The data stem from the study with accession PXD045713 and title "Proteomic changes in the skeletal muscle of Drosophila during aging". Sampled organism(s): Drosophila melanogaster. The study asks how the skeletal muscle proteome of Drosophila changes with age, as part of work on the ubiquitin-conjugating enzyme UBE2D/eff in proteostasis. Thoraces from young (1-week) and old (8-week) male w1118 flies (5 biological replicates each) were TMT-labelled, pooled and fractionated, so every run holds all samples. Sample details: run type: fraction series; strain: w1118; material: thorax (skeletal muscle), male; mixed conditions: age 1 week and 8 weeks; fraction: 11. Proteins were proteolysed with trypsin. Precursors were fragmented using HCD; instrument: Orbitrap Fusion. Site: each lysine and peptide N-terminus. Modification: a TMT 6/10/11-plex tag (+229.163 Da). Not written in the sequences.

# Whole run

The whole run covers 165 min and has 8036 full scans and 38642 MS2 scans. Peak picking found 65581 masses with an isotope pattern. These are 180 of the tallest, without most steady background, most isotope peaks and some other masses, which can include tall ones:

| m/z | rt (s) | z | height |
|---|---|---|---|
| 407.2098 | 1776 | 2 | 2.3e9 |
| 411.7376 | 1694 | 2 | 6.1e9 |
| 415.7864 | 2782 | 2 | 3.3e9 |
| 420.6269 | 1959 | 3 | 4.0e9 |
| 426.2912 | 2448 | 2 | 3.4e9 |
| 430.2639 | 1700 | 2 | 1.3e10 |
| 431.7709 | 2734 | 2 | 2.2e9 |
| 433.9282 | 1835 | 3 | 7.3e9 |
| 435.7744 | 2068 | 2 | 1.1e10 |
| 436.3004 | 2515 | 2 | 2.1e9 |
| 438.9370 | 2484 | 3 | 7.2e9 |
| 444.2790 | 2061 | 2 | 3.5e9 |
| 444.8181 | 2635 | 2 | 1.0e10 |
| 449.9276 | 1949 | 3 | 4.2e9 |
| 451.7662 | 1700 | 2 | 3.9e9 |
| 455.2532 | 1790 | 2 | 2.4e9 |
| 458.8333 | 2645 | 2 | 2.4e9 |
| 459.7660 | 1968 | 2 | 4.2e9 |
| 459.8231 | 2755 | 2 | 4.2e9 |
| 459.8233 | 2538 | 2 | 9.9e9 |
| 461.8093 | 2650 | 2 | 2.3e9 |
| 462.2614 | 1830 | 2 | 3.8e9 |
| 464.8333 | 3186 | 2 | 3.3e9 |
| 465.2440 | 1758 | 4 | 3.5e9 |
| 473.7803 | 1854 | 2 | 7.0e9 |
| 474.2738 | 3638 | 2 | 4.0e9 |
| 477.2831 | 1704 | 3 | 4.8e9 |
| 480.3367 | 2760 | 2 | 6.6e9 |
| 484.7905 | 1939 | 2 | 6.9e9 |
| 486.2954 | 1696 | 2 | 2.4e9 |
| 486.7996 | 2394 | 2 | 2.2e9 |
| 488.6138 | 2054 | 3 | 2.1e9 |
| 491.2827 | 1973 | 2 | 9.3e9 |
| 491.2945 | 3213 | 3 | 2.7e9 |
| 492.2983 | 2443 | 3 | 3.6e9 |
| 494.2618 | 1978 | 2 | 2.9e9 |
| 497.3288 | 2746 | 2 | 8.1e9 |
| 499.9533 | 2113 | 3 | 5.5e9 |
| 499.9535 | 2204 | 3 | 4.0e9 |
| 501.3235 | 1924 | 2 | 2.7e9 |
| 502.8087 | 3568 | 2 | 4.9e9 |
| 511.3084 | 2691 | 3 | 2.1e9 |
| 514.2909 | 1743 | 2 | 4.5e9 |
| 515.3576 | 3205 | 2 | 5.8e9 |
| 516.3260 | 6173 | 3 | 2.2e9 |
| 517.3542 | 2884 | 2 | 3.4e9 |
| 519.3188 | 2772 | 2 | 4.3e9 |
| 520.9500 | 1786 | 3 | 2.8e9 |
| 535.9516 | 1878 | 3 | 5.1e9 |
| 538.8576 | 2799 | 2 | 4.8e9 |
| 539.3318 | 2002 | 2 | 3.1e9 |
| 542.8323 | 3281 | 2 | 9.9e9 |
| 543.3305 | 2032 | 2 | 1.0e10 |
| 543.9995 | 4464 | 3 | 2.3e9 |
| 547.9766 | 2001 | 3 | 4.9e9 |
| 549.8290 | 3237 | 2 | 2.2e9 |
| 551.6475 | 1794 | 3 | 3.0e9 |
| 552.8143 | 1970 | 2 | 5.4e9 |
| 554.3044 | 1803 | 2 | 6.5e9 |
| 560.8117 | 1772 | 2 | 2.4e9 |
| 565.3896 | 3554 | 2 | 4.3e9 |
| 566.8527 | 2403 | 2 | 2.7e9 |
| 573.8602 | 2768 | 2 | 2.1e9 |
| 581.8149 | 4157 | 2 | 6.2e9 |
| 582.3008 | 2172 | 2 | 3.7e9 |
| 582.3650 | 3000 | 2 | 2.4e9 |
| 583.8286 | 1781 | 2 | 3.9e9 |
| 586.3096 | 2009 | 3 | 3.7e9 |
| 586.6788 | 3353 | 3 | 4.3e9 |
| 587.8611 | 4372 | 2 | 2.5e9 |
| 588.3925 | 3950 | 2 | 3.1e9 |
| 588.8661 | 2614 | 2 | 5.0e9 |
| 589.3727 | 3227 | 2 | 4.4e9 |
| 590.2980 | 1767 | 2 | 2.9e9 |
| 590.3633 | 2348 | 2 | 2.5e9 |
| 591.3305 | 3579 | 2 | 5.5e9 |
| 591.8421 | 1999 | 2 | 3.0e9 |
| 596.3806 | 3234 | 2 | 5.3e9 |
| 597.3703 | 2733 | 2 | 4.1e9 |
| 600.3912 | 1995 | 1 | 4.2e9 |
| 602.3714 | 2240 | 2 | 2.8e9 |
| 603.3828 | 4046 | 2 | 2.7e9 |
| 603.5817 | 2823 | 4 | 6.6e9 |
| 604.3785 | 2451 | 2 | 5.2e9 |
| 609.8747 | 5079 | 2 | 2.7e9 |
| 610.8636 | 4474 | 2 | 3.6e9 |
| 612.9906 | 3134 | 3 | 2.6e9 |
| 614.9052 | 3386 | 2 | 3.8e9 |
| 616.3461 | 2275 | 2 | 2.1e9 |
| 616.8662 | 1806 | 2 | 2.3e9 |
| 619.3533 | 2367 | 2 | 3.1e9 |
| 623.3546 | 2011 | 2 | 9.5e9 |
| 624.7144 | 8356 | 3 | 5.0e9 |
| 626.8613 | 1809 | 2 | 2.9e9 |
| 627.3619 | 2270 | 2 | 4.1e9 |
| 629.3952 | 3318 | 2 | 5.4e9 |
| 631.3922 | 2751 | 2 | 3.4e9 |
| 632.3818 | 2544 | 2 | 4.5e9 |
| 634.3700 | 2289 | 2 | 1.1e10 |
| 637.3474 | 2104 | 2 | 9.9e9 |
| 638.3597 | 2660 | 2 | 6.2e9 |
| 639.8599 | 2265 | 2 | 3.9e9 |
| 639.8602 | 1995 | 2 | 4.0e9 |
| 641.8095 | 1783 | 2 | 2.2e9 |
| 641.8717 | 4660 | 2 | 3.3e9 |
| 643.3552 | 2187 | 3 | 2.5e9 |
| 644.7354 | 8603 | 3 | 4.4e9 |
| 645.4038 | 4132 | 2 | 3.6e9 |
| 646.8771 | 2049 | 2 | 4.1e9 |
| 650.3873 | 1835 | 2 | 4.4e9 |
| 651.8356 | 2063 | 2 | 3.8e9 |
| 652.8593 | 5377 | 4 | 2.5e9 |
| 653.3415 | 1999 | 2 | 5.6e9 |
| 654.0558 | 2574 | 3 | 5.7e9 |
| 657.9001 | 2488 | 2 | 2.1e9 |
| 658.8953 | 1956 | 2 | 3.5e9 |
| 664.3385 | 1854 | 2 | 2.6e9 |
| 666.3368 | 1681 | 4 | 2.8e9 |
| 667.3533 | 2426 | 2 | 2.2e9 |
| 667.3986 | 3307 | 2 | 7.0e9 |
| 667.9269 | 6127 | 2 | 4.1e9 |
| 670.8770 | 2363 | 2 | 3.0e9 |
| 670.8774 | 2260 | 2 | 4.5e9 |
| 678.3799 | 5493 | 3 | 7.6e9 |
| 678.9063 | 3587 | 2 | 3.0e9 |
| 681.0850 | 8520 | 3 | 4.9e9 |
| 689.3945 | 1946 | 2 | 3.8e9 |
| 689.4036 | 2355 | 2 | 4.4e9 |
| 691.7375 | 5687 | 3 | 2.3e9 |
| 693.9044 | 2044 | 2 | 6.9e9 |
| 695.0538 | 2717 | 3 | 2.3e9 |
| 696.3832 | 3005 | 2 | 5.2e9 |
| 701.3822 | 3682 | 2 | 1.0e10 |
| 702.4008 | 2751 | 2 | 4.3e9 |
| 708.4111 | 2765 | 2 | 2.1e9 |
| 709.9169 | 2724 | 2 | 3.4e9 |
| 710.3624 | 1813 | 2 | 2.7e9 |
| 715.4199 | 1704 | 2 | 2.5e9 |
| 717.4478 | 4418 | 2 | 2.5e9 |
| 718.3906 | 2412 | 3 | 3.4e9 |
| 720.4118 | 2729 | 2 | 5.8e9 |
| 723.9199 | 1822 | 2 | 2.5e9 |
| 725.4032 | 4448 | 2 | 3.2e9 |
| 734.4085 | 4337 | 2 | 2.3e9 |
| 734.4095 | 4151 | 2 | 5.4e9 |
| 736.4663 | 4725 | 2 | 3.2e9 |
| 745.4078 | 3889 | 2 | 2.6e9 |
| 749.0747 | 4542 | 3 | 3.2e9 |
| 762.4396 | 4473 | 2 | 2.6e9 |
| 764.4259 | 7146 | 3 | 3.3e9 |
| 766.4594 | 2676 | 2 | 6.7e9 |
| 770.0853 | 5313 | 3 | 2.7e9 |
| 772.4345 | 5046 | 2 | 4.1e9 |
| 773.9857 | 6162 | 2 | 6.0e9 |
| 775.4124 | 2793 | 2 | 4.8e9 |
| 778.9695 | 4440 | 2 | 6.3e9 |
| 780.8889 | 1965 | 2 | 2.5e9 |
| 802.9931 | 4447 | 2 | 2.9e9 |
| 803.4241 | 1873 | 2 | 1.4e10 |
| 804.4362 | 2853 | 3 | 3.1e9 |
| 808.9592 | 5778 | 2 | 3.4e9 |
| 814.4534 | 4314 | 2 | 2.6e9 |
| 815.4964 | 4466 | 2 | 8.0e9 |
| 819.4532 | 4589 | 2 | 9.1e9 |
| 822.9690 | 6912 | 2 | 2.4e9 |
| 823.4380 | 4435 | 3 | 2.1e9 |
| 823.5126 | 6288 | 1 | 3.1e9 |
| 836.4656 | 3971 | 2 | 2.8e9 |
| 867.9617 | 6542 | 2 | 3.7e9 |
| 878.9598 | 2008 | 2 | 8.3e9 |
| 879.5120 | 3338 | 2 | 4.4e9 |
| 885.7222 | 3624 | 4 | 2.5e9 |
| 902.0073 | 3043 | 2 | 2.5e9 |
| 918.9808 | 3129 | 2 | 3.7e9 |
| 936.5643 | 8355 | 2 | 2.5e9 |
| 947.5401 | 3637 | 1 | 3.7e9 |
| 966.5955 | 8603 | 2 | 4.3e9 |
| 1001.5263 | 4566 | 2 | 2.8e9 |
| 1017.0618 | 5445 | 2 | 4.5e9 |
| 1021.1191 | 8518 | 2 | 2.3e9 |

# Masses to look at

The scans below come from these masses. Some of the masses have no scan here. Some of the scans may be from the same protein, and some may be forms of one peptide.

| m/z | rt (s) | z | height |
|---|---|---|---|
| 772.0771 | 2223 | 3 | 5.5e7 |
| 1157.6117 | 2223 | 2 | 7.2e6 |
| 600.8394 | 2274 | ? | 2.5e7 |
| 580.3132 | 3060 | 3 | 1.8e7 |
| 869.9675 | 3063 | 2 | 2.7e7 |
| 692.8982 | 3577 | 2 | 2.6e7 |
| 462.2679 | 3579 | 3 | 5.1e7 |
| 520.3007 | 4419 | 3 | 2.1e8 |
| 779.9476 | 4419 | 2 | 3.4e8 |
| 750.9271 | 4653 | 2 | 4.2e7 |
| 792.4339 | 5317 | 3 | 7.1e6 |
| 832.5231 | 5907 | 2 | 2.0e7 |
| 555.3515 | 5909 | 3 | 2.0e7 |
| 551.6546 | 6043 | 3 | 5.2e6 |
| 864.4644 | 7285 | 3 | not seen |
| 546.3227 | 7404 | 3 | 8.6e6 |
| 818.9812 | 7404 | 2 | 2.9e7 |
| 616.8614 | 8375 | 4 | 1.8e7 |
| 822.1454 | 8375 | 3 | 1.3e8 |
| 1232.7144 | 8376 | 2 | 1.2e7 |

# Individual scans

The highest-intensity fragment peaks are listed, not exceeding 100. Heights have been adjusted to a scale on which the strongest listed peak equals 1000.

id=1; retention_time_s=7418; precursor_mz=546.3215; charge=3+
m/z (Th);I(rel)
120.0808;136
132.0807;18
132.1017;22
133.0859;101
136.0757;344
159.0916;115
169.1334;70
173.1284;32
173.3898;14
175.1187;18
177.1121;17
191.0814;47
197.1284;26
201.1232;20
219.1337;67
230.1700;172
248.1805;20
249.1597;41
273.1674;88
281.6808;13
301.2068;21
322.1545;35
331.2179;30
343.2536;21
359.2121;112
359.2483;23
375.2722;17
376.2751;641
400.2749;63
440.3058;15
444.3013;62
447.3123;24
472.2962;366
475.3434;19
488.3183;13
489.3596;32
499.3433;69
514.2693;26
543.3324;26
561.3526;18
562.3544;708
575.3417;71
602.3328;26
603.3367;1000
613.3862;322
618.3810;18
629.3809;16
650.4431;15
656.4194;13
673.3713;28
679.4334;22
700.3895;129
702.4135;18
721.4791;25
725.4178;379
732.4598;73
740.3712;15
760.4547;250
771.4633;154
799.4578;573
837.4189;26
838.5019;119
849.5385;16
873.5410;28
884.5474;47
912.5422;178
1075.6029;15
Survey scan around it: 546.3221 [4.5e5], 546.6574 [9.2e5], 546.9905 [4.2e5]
Ions assigned: 376.2751 y(1) +K, 562.3544 y(2) +W, 281.6808 y(2)++, 725.4178 y(3) +Y, 838.5019 y(4) +L, 359.2121 b(1) +E, 472.2962 b(2) +L, 603.3367 b(3) +M, 700.3895 b(4) +P, 799.4578 b(5) +V, 912.5422 b(6) +L, 1075.6029 b(7) +Y, 359.2483 y(1)-NH3, 273.1674 y(2)-NH3++, 331.2179 a(1), 444.3013 a(2), 575.3417 a(3), 771.4633 a(5), 884.5474 a(6), 169.1334 internal PV-CO, 197.1284 internal PV, 136.0757 immonium Y, 159.0916 immonium W, 230.1700 cleaved tag
Top hit: ELMPVLYWK (prob. 0.99)
From: Sulfide:quinone oxidoreductase, mitochondrial (Sqor, Q9VZF6)

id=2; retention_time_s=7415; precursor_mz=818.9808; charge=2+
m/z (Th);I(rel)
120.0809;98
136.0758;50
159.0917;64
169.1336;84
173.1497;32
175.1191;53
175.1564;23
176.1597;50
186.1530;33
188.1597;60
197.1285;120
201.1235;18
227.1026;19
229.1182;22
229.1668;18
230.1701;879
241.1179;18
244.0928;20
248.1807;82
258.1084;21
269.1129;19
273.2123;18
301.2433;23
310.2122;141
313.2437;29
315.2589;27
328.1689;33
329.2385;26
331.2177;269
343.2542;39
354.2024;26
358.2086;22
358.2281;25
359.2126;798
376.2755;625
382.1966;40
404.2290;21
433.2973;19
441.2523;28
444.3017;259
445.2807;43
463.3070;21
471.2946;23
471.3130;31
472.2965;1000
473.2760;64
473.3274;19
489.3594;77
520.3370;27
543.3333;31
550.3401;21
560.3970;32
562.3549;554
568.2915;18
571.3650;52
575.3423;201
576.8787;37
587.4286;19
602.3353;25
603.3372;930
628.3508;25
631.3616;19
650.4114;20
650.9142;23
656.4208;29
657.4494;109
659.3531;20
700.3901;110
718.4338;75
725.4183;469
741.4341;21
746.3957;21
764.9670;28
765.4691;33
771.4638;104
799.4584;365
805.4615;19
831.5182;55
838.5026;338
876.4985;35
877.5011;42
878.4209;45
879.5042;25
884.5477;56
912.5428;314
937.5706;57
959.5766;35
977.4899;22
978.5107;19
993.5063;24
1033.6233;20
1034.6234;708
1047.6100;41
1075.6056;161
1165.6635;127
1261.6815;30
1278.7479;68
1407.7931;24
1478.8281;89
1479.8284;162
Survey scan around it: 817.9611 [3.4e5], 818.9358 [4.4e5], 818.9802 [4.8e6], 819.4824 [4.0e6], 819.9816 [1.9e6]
Same neutral mass as scan 1, in a different charge state and at about the same time. The peaks in common include scan 1's b(4), b(5), b(6), b(7), y(1), y(2), y(3) and y(4).
Ions assigned: 376.2755 y(1) +K, 562.3549 y(2) +W, 725.4183 y(3) +Y, 838.5026 y(4) +L, 937.5706 y(5) +V, 1034.6234 y(6) +P, 1165.6635 y(7) +M, 1278.7479 y(8) +L, 359.2126 b(1) +E, 472.2965 b(2) +L, 603.3372 b(3) +M, 700.3901 b(4) +P, 799.4584 b(5) +V, 912.5428 b(6) +L, 1075.6056 b(7) +Y, 1261.6815 b(8) +W, 631.3616 y(8)-NH3++, 331.2177 a(1), 444.3017 a(2), 575.3423 a(3), 771.4638 a(5), 884.5477 a(6), 1047.6100 a(7), 169.1336 internal PV-CO, 197.1285 internal PV, 310.2122 internal PVL, 328.1689 internal MPV, 441.2523 internal LMPV, 473.2760 internal PVLY, 659.3531 internal PVLYW, 136.0758 immonium Y, 159.0917 immonium W, 230.1701 cleaved tag
Top hit: ELMPVLYWK (prob. 0.99)
From: Sulfide:quinone oxidoreductase, mitochondrial (Sqor, Q9VZF6)

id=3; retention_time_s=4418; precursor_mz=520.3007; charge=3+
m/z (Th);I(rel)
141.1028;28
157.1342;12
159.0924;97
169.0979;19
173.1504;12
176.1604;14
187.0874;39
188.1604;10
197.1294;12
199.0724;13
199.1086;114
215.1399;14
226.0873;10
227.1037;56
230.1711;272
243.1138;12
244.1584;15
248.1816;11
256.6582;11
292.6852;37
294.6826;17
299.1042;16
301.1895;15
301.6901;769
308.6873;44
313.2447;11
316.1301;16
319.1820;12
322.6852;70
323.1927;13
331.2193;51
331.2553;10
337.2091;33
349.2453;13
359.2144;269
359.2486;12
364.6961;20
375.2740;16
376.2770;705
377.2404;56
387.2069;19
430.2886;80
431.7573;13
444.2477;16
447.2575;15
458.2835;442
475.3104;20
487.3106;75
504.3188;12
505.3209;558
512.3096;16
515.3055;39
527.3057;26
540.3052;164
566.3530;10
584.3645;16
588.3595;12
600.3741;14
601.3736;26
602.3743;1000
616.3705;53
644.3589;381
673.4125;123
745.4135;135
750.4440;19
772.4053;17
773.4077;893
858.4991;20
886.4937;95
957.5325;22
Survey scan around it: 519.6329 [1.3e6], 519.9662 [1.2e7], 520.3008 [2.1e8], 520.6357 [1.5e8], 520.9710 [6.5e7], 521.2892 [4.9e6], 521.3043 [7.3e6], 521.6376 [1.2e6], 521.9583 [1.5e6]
Ions assigned: 376.2770 y(1) +K, 505.3209 y(2) +E, 602.3743 y(3) +P, 301.6901 y(3)++, 673.4125 y(4) +A, 337.2091 y(4)++, 359.2144 b(1) +E, 458.2835 b(2) +V, 644.3589 b(3) +W, 773.4077 b(4) +E, 886.4937 b(5) +I, 957.5325 b(6) +A, 359.2486 y(1)-NH3, 487.3106 y(2)-H2O, 244.1584 y(2)-H2O++, 584.3645 y(3)-H2O, 292.6852 y(3)-H2O++, 331.2193 a(1), 430.2886 a(2), 616.3705 a(3), 745.4135 a(4), 858.4991 a(5), 141.1028 internal AP-CO, 169.0979 internal AP, 199.1086 internal PE-CO, 227.1037 internal PE, 316.1301 internal WE, 159.0924 immonium W, 230.1711 cleaved tag
Top hit: EVWEIAPEK (prob. 0.99)
From: Electron transfer flavoprotein-ubiquinone oxidoreductase (Etf-QO, Q7JWF1)

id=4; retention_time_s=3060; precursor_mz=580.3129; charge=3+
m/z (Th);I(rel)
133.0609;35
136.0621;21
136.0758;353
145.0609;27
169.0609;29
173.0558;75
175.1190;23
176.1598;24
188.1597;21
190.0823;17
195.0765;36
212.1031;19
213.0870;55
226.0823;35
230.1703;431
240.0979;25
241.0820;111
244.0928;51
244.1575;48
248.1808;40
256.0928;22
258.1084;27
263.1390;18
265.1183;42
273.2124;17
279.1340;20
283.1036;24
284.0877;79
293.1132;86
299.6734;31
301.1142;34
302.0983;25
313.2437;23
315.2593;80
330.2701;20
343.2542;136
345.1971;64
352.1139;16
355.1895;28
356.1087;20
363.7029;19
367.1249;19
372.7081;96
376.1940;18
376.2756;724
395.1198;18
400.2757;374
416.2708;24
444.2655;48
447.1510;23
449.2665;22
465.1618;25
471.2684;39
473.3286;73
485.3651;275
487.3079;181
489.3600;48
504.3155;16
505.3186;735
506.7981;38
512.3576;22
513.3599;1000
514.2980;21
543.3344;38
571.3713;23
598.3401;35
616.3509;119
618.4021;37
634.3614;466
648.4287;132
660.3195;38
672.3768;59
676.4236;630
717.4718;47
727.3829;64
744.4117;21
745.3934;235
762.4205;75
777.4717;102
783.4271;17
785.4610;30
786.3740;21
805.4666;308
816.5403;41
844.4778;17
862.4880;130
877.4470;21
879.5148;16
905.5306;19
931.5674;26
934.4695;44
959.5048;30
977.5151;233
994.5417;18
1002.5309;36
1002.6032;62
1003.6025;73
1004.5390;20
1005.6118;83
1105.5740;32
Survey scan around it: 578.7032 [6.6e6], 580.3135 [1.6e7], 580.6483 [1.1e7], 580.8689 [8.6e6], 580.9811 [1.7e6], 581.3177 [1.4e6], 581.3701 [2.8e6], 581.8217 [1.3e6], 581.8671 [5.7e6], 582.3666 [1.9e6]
Ions assigned: 376.2756 y(1) +K, 505.3186 y(2) +E, 634.3614 y(3) +E, 762.4205 y(4) +Q, 877.4470 y(5) +D, 934.4695 y(6) +G, 343.2542 b(1) +I, 400.2757 b(2) +G, 513.3599 b(3) +I, 676.4236 b(4) +Y, 805.4666 b(5) +E, 862.4880 b(6) +G, 977.5151 b(7) +D, 1105.5740 b(8) +Q, 487.3079 y(2)-H2O, 244.1575 y(2)-H2O++, 616.3509 y(3)-H2O, 744.4117 y(4)-H2O, 745.3934 y(4)-NH3, 372.7081 y(4)-H2O++, 844.4778 b(6)-H2O, 959.5048 b(7)-H2O, 315.2593 a(1), 485.3651 a(3), 648.4287 a(4), 777.4717 a(5), 145.0609 internal GD-CO, 173.0558 internal GD, 240.0979 internal QE-H2O, 244.0928 internal DQ, 258.1084 internal QE, 265.1183 internal YE-CO, 284.0877 internal EGD-H2O, 293.1132 internal YE, 301.1142 internal GDQ, 302.0983 internal EGD, 465.1618 internal YEGD, 136.0758 immonium Y, 230.1703 cleaved tag
Top hit: IGIYEGDQEEK (prob. 0.99)
From: Protein windpipe (wdp, Q9W266)

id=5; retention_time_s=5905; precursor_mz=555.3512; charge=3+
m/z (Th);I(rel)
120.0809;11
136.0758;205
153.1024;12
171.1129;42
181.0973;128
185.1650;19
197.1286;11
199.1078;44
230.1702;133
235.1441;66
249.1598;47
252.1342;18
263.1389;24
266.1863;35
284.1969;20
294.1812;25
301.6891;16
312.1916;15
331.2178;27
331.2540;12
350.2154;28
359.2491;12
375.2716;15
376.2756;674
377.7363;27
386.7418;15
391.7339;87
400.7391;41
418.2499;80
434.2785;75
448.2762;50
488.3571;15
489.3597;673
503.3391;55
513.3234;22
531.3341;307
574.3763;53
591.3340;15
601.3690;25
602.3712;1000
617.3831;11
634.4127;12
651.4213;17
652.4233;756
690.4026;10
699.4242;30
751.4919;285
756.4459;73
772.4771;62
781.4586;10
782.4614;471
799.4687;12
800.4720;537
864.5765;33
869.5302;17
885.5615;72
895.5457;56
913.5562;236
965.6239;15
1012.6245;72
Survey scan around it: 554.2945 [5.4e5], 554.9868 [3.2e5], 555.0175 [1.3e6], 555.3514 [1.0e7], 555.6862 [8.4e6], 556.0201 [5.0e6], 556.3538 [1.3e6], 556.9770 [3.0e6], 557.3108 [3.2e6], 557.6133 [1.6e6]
Ions assigned: 376.2756 y(1) +K, 489.3597 y(2) +L, 652.4233 y(3) +Y, 751.4919 y(4) +V, 864.5765 y(5) +I, 965.6239 y(6) +T, 331.2178 b(1) +T, 418.2499 b(2) +S, 531.3341 b(3) +L, 602.3712 b(4) +A, 699.4242 b(5) +P, 800.4720 b(6) +T, 913.5562 b(7) +I, 1012.6245 b(8) +V, 359.2491 y(1)-NH3, 634.4127 y(3)-H2O, 513.3234 b(3)-H2O, 782.4614 b(6)-H2O, 895.5457 b(7)-H2O, 503.3391 a(3), 574.3763 a(4), 772.4771 a(6), 885.5615 a(7), 171.1129 internal PT-CO, 181.0973 internal PT-H2O, 199.1078 internal PT, 235.1441 internal VY-CO, 263.1389 internal VY, 294.1812 internal PTI-H2O, 312.1916 internal PTI, 136.0758 immonium Y, 230.1702 cleaved tag
Top hit: TSLAPTIVYLK (prob. 0.99)
From: Ca2+-channel-protein-beta-subunit, isoform L (Ca-beta, M9PD84)

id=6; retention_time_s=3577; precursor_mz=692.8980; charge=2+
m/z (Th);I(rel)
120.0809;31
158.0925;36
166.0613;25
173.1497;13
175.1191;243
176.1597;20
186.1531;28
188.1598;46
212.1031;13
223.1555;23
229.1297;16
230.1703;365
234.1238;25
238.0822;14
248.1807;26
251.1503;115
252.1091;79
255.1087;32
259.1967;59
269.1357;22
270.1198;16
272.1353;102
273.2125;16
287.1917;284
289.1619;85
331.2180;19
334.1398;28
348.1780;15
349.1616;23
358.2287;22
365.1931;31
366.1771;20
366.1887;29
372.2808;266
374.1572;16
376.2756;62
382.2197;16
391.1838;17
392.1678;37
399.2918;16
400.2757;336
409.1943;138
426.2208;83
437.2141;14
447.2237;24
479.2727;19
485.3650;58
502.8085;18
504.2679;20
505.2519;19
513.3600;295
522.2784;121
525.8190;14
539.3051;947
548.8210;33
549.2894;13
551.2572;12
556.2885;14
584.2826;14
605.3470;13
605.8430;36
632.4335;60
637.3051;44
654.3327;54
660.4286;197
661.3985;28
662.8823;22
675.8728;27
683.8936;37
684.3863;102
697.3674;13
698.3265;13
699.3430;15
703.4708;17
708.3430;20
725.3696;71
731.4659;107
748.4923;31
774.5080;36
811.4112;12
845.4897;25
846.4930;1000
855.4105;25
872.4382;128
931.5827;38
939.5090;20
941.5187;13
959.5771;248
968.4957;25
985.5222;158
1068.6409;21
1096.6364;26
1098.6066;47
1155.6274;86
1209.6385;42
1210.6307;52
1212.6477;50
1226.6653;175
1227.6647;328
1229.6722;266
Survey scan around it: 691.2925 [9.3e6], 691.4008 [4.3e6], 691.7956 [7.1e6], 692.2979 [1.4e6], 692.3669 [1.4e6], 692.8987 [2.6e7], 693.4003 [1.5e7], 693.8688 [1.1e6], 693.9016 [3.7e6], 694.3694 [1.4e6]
Ions assigned: 175.1191 y(1) +R, 289.1619 y(2) +N, 426.2208 y(3) +H, 539.3051 y(4) +L, 654.3327 y(5) +D, 725.3696 y(6) +A, 872.4382 y(7) +F, 985.5222 y(8) +L, 1098.6066 y(9) +I, 287.1917 b(1) +G, 400.2757 b(2) +I, 513.3600 b(3) +L, 660.4286 b(4) +F, 731.4659 b(5) +A, 846.4930 b(6) +D, 959.5771 b(7) +L, 1096.6364 b(8) +H, 548.8210 b(8)++, 605.8430 b(9)++ +N, 158.0925 y(1)-NH3, 272.1353 y(2)-NH3, 409.1943 y(3)-NH3, 522.2784 y(4)-NH3, 637.3051 y(5)-NH3, 708.3430 y(6)-NH3, 855.4105 y(7)-NH3, 968.4957 y(8)-NH3, 259.1967 a(1), 372.2808 a(2), 485.3650 a(3), 632.4335 a(4), 703.4708 a(5), 931.5827 a(7), 1068.6409 a(8), 683.8936 precursor-H2O++, 684.3863 precursor-NH3++, 223.1555 internal LH-CO, 251.1503 internal LH, 252.1091 internal HN, 334.1398 internal FAD, 365.1931 internal LHN, 366.1771 internal DLH, 437.2141 internal ADLH, 447.2237 internal LFAD, 120.0809 immonium F, 230.1703 cleaved tag
Top hit: GILFADLHNR (prob. 0.99)
From: pantothenate kinase (fbl, Q9NHN2)

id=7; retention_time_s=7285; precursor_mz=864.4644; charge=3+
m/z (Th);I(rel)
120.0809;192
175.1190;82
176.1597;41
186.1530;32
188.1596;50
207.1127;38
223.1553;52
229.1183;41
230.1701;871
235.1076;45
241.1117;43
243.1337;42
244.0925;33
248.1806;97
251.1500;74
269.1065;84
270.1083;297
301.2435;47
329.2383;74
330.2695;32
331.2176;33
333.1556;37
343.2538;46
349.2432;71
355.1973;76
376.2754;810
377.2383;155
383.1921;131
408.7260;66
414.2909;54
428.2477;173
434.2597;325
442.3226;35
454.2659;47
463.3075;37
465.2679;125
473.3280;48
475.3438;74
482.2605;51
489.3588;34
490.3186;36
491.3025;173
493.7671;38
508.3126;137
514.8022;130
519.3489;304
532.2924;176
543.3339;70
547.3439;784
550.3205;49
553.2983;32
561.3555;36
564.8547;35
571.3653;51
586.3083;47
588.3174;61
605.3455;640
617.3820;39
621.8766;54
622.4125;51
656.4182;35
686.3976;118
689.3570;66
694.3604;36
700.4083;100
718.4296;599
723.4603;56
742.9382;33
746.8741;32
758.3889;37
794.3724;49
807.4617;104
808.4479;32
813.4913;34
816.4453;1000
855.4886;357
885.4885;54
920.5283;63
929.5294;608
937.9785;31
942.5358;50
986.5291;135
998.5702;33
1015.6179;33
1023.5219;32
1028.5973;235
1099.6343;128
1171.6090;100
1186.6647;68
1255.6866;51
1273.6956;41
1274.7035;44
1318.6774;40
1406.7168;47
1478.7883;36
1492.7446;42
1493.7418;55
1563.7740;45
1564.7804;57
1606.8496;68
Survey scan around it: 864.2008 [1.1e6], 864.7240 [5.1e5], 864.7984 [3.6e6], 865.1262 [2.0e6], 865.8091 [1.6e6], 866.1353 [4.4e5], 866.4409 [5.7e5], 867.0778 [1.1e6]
Ions assigned: 376.2754 y(1) +K, 491.3025 y(2) +D, 605.3455 y(3) +N, 718.4296 y(4) +L, 855.4886 y(5) +H, 428.2477 y(5)++, 986.5291 y(6) +M, 493.7671 y(6)++, 1171.6090 y(8) +GQ, 586.3083 y(8)++, 1318.6774 y(9) +F, 1492.7446 y(11) +SS, 746.8741 y(11)++, 1563.7740 y(12) +A, 377.2383 b(1) +F, 434.2597 b(2) +G, 547.3439 b(3) +L, 816.4453 b(6) +PGD, 929.5294 b(7) +L, 1028.5973 b(8) +V, 1099.6343 b(9) +A, 1186.6647 b(10) +S, 1273.6956 b(11) +S, 588.3174 y(3)-NH3, 1255.6866 b(11)-H2O, 349.2432 a(1), 519.3489 a(3), 207.1127 internal SF-CO, 223.1553 internal HL-CO, 229.1183 internal DL, 235.1076 internal SF, 241.1117 internal MH-CO, 251.1500 internal HL, 269.1065 internal MH, 270.1083 internal PGD, 333.1556 internal FGQ, 383.1921 internal LPGD, 482.2605 internal PGDLV, 553.2983 internal PGDLVA, 120.0809 immonium F, 230.1701 cleaved tag, 1274.7035 b(11) M+1, 1493.7418 y(11) M+1, 1564.7804 y(12) M+1
Top hit: FGLPGDLVASSFGQMHLNDK (prob. 0.99)
From: pantothenate kinase (fbl, Q9NHN2)

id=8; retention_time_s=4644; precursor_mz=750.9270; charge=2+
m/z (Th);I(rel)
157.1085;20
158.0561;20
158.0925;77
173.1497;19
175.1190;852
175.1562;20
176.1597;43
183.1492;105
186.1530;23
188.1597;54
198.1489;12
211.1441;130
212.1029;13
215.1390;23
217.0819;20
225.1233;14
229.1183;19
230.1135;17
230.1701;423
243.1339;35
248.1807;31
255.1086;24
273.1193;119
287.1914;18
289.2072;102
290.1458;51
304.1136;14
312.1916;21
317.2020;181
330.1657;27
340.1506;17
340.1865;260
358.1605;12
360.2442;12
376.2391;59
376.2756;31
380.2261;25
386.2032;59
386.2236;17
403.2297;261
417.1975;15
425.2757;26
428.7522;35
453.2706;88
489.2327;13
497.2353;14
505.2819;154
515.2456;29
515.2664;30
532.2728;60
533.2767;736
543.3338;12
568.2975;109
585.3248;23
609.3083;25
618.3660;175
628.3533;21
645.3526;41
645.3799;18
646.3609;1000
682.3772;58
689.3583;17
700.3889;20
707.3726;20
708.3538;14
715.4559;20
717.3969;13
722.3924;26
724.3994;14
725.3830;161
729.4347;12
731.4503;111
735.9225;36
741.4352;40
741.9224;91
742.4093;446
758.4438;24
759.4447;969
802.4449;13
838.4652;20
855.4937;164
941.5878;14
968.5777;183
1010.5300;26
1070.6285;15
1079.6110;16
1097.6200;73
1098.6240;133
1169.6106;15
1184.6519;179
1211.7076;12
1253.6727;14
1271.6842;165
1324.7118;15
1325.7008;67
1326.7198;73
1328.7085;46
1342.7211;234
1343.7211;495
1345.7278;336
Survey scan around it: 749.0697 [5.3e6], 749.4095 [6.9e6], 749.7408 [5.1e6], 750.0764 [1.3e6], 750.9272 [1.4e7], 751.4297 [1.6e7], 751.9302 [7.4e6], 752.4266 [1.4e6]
Ions assigned: 175.1190 y(1) +R, 290.1458 y(2) +D, 403.2297 y(3) +L, 532.2728 y(4) +E, 645.3526 y(5) +L, 742.4093 y(6) +P, 855.4937 y(7) +I, 968.5777 y(8) +I, 1097.6200 y(9) +E, 1184.6519 y(10) +S, 317.2020 b(1) +S, 533.2767 b(3) +SE, 646.3609 b(4) +I, 759.4447 b(5) +I, 1098.6240 b(8) +PLE, 1211.7076 b(9) +L, 157.1085 y(1)-H2O, 158.0925 y(1)-NH3, 273.1193 y(2)-NH3, 386.2032 y(3)-NH3, 515.2456 y(4)-NH3, 724.3994 y(6)-H2O, 725.3830 y(6)-NH3, 838.4652 y(7)-NH3, 1079.6110 y(9)-H2O, 386.2236 b(2)-H2O, 515.2664 b(3)-H2O, 628.3533 b(4)-H2O, 741.4352 b(5)-H2O, 289.2072 a(1), 376.2391 a(2), 505.2819 a(3), 618.3660 a(4), 731.4503 a(5), 1070.6285 a(8), 741.9224 precursor-H2O++, 183.1492 internal IP-CO, 211.1441 internal IP, 215.1390 internal EI-CO, 217.0819 internal SE, 225.1233 internal EI-H2O, 229.1183 internal LD, 243.1339 internal EI, 330.1657 internal SEI, 340.1506 internal ELD-H2O, 340.1865 internal PLE, 358.1605 internal ELD, 453.2706 internal EIIP, 568.2975 internal PLELD, 230.1701 cleaved tag
Top hit: SSEIIPLELDR (prob. 0.99)
From: UBX domain-containing protein 6 (amls, Q7K0S5)

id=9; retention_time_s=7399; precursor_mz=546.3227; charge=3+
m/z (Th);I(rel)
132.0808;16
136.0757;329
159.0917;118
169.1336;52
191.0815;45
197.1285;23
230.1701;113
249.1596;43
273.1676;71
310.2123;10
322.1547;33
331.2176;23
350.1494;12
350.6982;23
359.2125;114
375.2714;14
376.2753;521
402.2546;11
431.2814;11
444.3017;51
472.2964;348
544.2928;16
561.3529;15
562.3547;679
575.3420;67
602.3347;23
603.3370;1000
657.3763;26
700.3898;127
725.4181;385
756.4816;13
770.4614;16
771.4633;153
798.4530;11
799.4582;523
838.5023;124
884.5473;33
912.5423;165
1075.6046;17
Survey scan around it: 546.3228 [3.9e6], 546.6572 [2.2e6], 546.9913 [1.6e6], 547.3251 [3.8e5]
Same neutral mass as scan 2, in a different charge state and at about the same time. Shared peaks include that scan's b(4), b(5), b(6), b(7), y(1), y(2), y(3) and y(4).
Ions assigned: 376.2753 y(1) +K, 562.3547 y(2) +W, 725.4181 y(3) +Y, 838.5023 y(4) +L, 359.2125 b(1) +E, 472.2964 b(2) +L, 603.3370 b(3) +M, 700.3898 b(4) +P, 799.4582 b(5) +V, 912.5423 b(6) +L, 1075.6046 b(7) +Y, 273.1676 y(2)-NH3++, 331.2176 a(1), 444.3017 a(2), 575.3420 a(3), 771.4633 a(5), 884.5473 a(6), 169.1336 internal PV-CO, 197.1285 internal PV, 310.2123 internal PVL, 322.1547 internal YW-CO, 350.1494 internal YW, 136.0757 immonium Y, 159.0917 immonium W, 230.1701 cleaved tag
Top hit: ELMPVLYWK (prob. 0.99)
From: Sulfide:quinone oxidoreductase, mitochondrial (Sqor, Q9VZF6)

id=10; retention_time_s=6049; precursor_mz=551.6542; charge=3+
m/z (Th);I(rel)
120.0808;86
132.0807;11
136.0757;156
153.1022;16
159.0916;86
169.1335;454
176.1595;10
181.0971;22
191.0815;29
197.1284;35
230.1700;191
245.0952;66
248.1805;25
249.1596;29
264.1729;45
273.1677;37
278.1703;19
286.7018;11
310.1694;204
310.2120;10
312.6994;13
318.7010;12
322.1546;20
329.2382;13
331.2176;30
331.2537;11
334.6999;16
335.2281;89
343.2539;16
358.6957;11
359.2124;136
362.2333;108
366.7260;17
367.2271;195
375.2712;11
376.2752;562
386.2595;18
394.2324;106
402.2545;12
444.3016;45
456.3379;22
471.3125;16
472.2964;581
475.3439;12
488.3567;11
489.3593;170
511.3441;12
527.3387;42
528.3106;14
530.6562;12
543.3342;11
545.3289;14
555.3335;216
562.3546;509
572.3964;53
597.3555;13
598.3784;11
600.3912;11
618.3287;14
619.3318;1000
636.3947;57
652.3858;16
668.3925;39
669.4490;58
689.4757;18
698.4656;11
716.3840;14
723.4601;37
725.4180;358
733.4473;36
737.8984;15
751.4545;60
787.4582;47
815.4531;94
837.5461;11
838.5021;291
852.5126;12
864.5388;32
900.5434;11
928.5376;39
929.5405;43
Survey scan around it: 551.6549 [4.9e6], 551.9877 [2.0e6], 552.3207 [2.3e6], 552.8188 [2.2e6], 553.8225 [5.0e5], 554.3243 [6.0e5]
Against scan 2, this peptide measures about 15.99 Da heavier. The peaks in common include scan 2's b(1), b(2), y(1), y(2), y(3) and y(4). Shifted by that mass: scan 2's b(3) to 619.3318, b(4) to 716.3840, b(5) to 815.4531, b(6) to 928.5376.
Ions assigned: 376.2752 y(1) +K, 562.3546 y(2) +W, 725.4180 y(3) +Y, 838.5021 y(4) +L, 359.2124 b(1) +E, 472.2964 b(2) +L, 619.3318 b(3) +M[Oxidation], 716.3840 b(4) +P, 815.4531 b(5) +V, 928.5376 b(6) +L, 545.3289 y(2)-NH3, 273.1677 y(2)-NH3++, 555.3335 b(3)-CH4SO, 652.3858 b(4)-CH4SO, 751.4545 b(5)-CH4SO, 864.5388 b(6)-CH4SO, 331.2176 a(1), 444.3016 a(2), 787.4582 a(5), 900.5434 a(6), 169.1335 internal PV-CO, 197.1284 internal PV, 245.0952 internal M[Oxidation]P, 310.2120 internal PVL, 136.0757 immonium Y, 159.0916 immonium W, 230.1700 cleaved tag, 929.5405 b(6) M+1
Top hit: ELM[Oxidation]PVLYWK (prob. 0.99)
From: Sulfide:quinone oxidoreductase, mitochondrial (Sqor, Q9VZF6)

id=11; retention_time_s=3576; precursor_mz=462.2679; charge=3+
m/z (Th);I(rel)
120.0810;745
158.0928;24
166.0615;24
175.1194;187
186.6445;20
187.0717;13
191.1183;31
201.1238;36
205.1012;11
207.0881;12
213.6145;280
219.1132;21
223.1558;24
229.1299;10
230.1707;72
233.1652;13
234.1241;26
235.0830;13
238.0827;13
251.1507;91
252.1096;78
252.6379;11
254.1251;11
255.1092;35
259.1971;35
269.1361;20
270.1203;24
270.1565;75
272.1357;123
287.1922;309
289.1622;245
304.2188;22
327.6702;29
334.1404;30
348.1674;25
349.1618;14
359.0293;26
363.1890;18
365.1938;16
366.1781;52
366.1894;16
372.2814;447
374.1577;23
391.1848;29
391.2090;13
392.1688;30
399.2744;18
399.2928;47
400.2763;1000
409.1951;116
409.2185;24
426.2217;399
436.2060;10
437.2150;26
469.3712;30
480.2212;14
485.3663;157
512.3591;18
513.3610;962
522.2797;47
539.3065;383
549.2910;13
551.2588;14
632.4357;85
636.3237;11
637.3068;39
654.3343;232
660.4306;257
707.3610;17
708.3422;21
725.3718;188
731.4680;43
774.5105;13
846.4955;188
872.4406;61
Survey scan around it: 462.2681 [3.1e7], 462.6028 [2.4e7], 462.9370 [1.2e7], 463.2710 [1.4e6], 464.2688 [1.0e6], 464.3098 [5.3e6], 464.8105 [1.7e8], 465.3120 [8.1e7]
The same neutral mass as scan 6, at another charge and at about the same time. Recurring here: that scan's b(6), y(1), y(2), y(3), y(4), y(5), y(6) and y(7).
Ions assigned: 175.1194 y(1) +R, 289.1622 y(2) +N, 426.2217 y(3) +H, 213.6145 y(3)++, 539.3065 y(4) +L, 270.1565 y(4)++, 654.3343 y(5) +D, 327.6702 y(5)++, 725.3718 y(6) +A, 363.1890 y(6)++, 872.4406 y(7) +F, 287.1922 b(1) +G, 400.2763 b(2) +I, 513.3610 b(3) +L, 660.4306 b(4) +F, 731.4680 b(5) +A, 846.4955 b(6) +D, 158.0928 y(1)-NH3, 272.1357 y(2)-NH3, 409.1951 y(3)-NH3, 205.1012 y(3)-NH3++, 522.2797 y(4)-NH3, 636.3237 y(5)-H2O, 637.3068 y(5)-NH3, 707.3610 y(6)-H2O, 708.3422 y(6)-NH3, 259.1971 a(1), 372.2814 a(2), 485.3663 a(3), 632.4357 a(4), 187.0717 internal AD, 191.1183 internal FA-CO, 219.1132 internal FA, 223.1558 internal LH-CO, 251.1507 internal LH, 252.1096 internal HN, 334.1404 internal FAD, 365.1938 internal LHN, 366.1781 internal DLH, 437.2150 internal ADLH, 480.2212 internal DLHN, 120.0810 immonium F, 230.1707 cleaved tag
Top hit: GILFADLHNR (prob. 0.99)
From: pantothenate kinase (fbl, Q9NHN2)

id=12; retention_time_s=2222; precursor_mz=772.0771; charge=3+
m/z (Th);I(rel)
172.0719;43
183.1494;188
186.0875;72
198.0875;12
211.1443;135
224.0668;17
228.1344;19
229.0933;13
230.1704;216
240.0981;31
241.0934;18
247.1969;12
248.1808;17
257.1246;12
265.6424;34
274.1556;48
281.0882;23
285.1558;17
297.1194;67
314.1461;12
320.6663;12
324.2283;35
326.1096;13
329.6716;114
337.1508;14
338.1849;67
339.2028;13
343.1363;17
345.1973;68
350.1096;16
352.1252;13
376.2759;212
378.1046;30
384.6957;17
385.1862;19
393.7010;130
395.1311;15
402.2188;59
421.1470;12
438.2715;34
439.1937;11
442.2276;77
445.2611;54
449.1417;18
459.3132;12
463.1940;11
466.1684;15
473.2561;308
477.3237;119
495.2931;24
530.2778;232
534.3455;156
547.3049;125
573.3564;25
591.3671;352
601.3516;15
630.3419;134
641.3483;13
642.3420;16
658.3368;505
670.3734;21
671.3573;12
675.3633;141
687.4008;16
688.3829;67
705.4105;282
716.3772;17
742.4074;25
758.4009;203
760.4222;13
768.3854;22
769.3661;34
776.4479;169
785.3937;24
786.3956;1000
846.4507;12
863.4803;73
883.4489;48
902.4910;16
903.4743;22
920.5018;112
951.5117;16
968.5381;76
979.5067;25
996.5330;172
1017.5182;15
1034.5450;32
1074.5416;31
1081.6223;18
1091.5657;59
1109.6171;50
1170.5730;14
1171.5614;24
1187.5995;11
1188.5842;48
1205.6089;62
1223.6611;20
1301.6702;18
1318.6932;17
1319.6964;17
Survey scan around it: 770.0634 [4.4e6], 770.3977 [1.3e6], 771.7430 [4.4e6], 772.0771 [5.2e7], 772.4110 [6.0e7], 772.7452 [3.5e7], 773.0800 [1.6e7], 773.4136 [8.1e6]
Ions assigned: 376.2759 y(1) +K, 477.3237 y(2) +T, 534.3455 y(3) +G, 591.3671 y(4) +G, 705.4105 y(5) +N, 776.4479 y(6) +A, 863.4803 y(7) +S, 920.5018 y(8) +G, 1034.5450 y(9) +N, 1091.5657 y(10) +G, 1205.6089 y(11) +N, 1318.6932 y(12) +L, 345.1973 b(1) +D, 402.2188 b(2) +G, 473.2561 b(3) +A, 530.2778 b(4) +G, 658.3368 b(5) +Q, 786.3956 b(6) +Q, 883.4489 b(7) +P, 996.5330 b(8) +L, 1109.6171 b(9) +L, 1223.6611 b(10) +N, 459.3132 y(2)-H2O, 573.3564 y(4)-H2O, 687.4008 y(5)-H2O, 688.3829 y(5)-NH3, 846.4507 y(7)-NH3, 902.4910 y(8)-H2O, 903.4743 y(8)-NH3, 1017.5182 y(9)-NH3, 1074.5416 y(10)-NH3, 1187.5995 y(11)-H2O, 1188.5842 y(11)-NH3, 1301.6702 y(12)-NH3, 768.3854 b(6)-H2O, 769.3661 b(6)-NH3, 979.5067 b(8)-NH3, 445.2611 a(3), 630.3419 a(5), 758.4009 a(6), 968.5381 a(8), 1081.6223 a(9), 172.0719 internal NG, 183.1494 internal PL-CO, 186.0875 internal GQ, 211.1443 internal PL, 228.1344 internal LN, 229.0933 internal GNG, 257.1246 internal QQ, 285.1558 internal LNG, 314.1461 internal GQQ, 324.2283 internal PLL, 339.2028 internal QPL, 343.1363 internal NGNG, 385.1862 internal AGQQ, 438.2715 internal PLLN, 495.2931 internal PLLNG, 230.1704 cleaved tag, 1319.6964 y(12) M+1
Top hit: DGAGQQPLLNGNGSANGGTK (prob. 0.99)
From: Protein windpipe (wdp, Q9W266)

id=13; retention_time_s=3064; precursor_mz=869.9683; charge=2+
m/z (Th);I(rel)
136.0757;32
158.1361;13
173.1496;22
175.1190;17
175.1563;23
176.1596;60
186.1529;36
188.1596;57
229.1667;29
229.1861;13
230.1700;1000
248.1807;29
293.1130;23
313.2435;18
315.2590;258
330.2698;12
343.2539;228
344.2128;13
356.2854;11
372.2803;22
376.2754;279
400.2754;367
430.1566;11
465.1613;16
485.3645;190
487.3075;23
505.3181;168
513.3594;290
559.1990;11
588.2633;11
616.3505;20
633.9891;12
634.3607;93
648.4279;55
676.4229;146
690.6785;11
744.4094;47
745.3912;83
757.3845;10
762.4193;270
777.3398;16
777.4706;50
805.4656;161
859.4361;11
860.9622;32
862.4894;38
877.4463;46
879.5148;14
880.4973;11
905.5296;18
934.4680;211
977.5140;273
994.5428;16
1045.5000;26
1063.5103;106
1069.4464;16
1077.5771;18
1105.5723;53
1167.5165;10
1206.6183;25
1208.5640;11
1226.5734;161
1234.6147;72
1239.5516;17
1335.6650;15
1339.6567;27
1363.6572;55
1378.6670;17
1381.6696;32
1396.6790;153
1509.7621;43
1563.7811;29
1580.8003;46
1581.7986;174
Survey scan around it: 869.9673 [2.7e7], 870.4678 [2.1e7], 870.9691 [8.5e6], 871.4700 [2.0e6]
Same neutral mass as scan 4, at another charge and at about the same time. Recurring here: scan 4's b(7), b(8), y(1), y(2), y(3), y(4), y(5) and y(6).
Ions assigned: 376.2754 y(1) +K, 505.3181 y(2) +E, 634.3607 y(3) +E, 762.4193 y(4) +Q, 877.4463 y(5) +D, 934.4680 y(6) +G, 1063.5103 y(7) +E, 1226.5734 y(8) +Y, 1339.6567 y(9) +I, 1396.6790 y(10) +G, 343.2539 b(1) +I, 400.2754 b(2) +G, 513.3594 b(3) +I, 676.4229 b(4) +Y, 805.4656 b(5) +E, 862.4894 b(6) +G, 977.5140 b(7) +D, 1105.5723 b(8) +Q, 1234.6147 b(9) +E, 1363.6572 b(10) +E, 487.3075 y(2)-H2O, 616.3505 y(3)-H2O, 744.4094 y(4)-H2O, 745.3912 y(4)-NH3, 859.4361 y(5)-H2O, 1045.5000 y(7)-H2O, 1208.5640 y(8)-H2O, 1378.6670 y(10)-H2O, 315.2590 a(1), 372.2803 a(2), 485.3645 a(3), 648.4279 a(4), 777.4706 a(5), 1077.5771 a(8), 1206.6183 a(9), 1335.6650 a(10), 860.9622 precursor-H2O++, 293.1130 internal YE, 430.1566 internal EGDQ, 465.1613 internal YEGD, 136.0757 immonium Y, 230.1700 cleaved tag
Top hit: IGIYEGDQEEK (prob. 0.99)
From: Protein windpipe (wdp, Q9W266)

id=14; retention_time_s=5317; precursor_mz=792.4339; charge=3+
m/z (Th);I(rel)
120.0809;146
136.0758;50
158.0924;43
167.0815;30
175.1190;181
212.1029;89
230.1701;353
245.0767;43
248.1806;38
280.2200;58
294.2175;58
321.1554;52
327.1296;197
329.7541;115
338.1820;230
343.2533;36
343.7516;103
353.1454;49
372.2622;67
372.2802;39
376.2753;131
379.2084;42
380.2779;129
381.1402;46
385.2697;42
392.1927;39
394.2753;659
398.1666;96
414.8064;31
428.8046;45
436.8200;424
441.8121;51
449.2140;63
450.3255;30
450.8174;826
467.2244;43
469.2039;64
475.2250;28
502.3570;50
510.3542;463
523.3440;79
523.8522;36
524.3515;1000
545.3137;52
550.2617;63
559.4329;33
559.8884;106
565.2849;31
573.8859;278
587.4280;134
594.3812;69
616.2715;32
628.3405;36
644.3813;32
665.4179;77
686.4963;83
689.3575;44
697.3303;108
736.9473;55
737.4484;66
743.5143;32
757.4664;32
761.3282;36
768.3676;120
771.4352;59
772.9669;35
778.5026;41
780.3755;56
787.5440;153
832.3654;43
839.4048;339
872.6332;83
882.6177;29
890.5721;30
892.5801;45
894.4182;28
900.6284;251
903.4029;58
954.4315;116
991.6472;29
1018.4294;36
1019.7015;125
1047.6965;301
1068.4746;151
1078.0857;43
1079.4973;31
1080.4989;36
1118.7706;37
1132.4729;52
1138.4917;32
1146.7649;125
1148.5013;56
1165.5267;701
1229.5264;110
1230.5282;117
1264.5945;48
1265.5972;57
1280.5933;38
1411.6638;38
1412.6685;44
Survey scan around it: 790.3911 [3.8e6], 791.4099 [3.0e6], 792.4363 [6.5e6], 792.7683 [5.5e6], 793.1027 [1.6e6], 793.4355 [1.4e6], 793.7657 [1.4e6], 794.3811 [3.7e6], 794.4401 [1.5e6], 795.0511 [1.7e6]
Ions assigned: 175.1190 y(1) +R, 338.1820 y(2) +Y, 467.2244 y(3) +E, 761.3282 y(5) +FM[Oxidation], 832.3654 y(6) +A, 903.4029 y(7) +A, 1018.4294 y(8) +D, 1132.4729 y(9) +N, 1229.5264 y(10) +P, 587.4280 b(1) +K, 294.2175 b(1)++, 686.4963 b(2) +V, 343.7516 b(2)++, 787.5440 b(3) +T, 394.2753 b(3)++, 900.6284 b(4) +L, 450.8174 b(4)++, 1047.6965 b(5) +F, 524.3515 b(5)++, 1146.7649 b(6) +V, 573.8859 b(6)++, 736.9473 b(9)++ +PND, 158.0924 y(1)-NH3, 321.1554 y(2)-NH3, 449.2140 y(3)-H2O, 550.2617 y(4)-CH4SO, 697.3303 y(5)-CH4SO, 768.3676 y(6)-CH4SO, 839.4048 y(7)-CH4SO, 954.4315 y(8)-CH4SO, 1068.4746 y(9)-CH4SO, 1165.5267 y(10)-CH4SO, 1264.5945 y(11)-CH4SO, 1411.6638 y(12)-CH4SO, 385.2697 b(3)-H2O++, 882.6177 b(4)-H2O, 441.8121 b(4)-H2O++, 559.4329 a(1), 872.6332 a(4), 1019.7015 a(5), 1118.7706 a(6), 212.1029 internal PN, 327.1296 internal PND, 398.1666 internal PNDA, 469.2039 internal PNDAA, 616.2715 internal PNDAAF, 120.0809 immonium F, 136.0758 immonium Y, 230.1701 cleaved tag, 737.4484 b(9)++ M+1, 1230.5282 y(10) M+1, 1265.5972 y(11)-CH4SO M+1, 1412.6685 y(12)-CH4SO M+1
Top hit: KVTLFVPNDAAFM[Oxidation]EYR (prob. 0.99)
From: AT15809p (mfas-RK, E8NH73)

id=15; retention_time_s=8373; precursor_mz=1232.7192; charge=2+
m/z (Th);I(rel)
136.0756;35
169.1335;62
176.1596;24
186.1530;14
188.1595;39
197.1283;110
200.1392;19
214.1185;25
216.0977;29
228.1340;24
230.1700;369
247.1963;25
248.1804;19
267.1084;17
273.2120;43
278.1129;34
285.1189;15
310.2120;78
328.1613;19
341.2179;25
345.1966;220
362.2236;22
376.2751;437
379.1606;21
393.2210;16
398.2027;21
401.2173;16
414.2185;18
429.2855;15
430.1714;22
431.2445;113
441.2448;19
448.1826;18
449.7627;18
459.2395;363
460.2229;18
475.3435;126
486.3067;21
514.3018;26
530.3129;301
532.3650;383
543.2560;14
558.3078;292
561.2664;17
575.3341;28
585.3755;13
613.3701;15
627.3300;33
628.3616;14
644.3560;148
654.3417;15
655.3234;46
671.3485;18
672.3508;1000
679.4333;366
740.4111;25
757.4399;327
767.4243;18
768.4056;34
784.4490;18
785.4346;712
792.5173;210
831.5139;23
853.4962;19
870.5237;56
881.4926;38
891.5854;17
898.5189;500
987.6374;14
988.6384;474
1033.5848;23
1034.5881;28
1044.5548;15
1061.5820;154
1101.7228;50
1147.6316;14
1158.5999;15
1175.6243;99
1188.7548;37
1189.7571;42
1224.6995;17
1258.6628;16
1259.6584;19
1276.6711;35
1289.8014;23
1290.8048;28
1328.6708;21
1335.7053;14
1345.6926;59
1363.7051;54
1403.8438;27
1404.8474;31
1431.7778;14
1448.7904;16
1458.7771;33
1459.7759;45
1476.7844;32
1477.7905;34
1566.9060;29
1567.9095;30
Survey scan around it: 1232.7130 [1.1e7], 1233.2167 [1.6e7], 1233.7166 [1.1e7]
Ions assigned: 376.2751 y(1) +K, 475.3435 y(2) +V, 532.3650 y(3) +G, 679.4333 y(4) +F, 792.5173 y(5) +I, 891.5854 y(6) +V, 988.6384 y(7) +P, 1101.7228 y(8) +L, 1188.7548 y(9) +S, 1289.8014 y(10) +T, 1403.8438 y(11) +N, 1566.9060 y(12) +Y, 345.1966 b(1) +D, 459.2395 b(2) +N, 558.3078 b(3) +V, 672.3508 b(4) +N, 785.4346 b(5) +I, 898.5189 b(6) +I, 1061.5820 b(7) +Y, 1175.6243 b(8) +N, 1276.6711 b(9) +T, 1363.7051 b(10) +S, 1476.7844 b(11) +L, 654.3417 b(4)-H2O, 655.3234 b(4)-NH3, 767.4243 b(5)-H2O, 768.4056 b(5)-NH3, 881.4926 b(6)-NH3, 1044.5548 b(7)-NH3, 1158.5999 b(8)-NH3, 1258.6628 b(9)-H2O, 1345.6926 b(10)-H2O, 1458.7771 b(11)-H2O, 431.2445 a(2), 530.3129 a(3), 644.3560 a(4), 757.4399 a(5), 870.5237 a(6), 1033.5848 a(7), 1147.6316 a(8), 1335.7053 a(10), 1448.7904 a(11), 169.1335 internal PV-CO, 197.1283 internal PV, 200.1392 internal NI-CO, 214.1185 internal NV, 216.0977 internal NT, 228.1340 internal NI, 278.1129 internal YN, 310.2120 internal LPV, 328.1613 internal NVN, 341.2179 internal NII, 379.1606 internal YNT, 441.2448 internal NVNI, 514.3018 internal PVIFG, 613.3701 internal PVIFGV, 136.0756 immonium Y, 230.1700 cleaved tag, 1034.5881 a(7) M+1, 1189.7571 y(9) M+1, 1259.6584 b(9)-H2O M+1, 1290.8048 y(10) M+1, 1404.8474 y(11) M+1, 1459.7759 b(11)-H2O M+1, 1477.7905 b(11) M+1, 1567.9095 y(12) M+1
Top hit: DNVNIIYNTSLPVIFGVK (prob. 0.99)
From: Sulfide:quinone oxidoreductase, mitochondrial (Sqor, Q9VZF6)

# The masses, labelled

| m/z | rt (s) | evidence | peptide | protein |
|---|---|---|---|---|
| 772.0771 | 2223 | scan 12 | DGAGQQPLLNGNGSANGGTK | wdp |
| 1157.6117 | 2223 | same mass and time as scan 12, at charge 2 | DGAGQQPLLNGNGSANGGTK | wdp |
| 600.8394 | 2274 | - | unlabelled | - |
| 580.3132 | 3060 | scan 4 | IGIYEGDQEEK | wdp |
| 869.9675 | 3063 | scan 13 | IGIYEGDQEEK | wdp |
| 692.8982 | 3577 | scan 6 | GILFADLHNR | fbl |
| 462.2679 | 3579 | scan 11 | GILFADLHNR | fbl |
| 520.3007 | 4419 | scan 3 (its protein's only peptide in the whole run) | EVWEIAPEK | Etf-QO (rests on one peptide) |
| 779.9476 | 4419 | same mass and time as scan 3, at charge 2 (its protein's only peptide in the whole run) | EVWEIAPEK | Etf-QO (rests on one peptide) |
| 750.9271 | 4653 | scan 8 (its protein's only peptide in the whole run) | SSEIIPLELDR | amls (rests on one peptide) |
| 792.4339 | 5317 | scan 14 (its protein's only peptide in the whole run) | KVTLFVPNDAAFM[Oxidation]EYR | mfas-RK (rests on one peptide) |
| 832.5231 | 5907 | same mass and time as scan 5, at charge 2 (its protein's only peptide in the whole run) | TSLAPTIVYLK | Ca-beta (rests on one peptide) |
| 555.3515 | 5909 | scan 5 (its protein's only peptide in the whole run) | TSLAPTIVYLK | Ca-beta (rests on one peptide) |
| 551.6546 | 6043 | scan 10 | ELM[Oxidation]PVLYWK | Sqor |
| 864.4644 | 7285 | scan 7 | FGLPGDLVASSFGQMHLNDK | fbl |
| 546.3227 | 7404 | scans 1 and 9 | ELMPVLYWK | Sqor |
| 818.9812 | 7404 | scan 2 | ELMPVLYWK | Sqor |
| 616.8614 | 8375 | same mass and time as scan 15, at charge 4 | DNVNIIYNTSLPVIFGVK | Sqor |
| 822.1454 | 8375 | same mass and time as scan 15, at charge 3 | DNVNIIYNTSLPVIFGVK | Sqor |
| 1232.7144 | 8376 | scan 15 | DNVNIIYNTSLPVIFGVK | Sqor |

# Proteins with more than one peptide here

- Scans 1, 2, 9, 10 and 15: 2 peptides of Sulfide:quinone oxidoreductase, mitochondrial (Sqor, Q9VZF6). These scans cover residues 225-242 and 423-431 of its 457 residues.
- Scans 4, 12 and 13: 2 peptides of Protein windpipe (wdp, Q9W266). These scans cover residues 388-398 and 544-563 of its 677 residues.
- Scans 6, 7 and 11: 2 peptides of pantothenate kinase (fbl, Q9NHN2). These scans cover residues 246-255 and 359-378 of its 512 residues.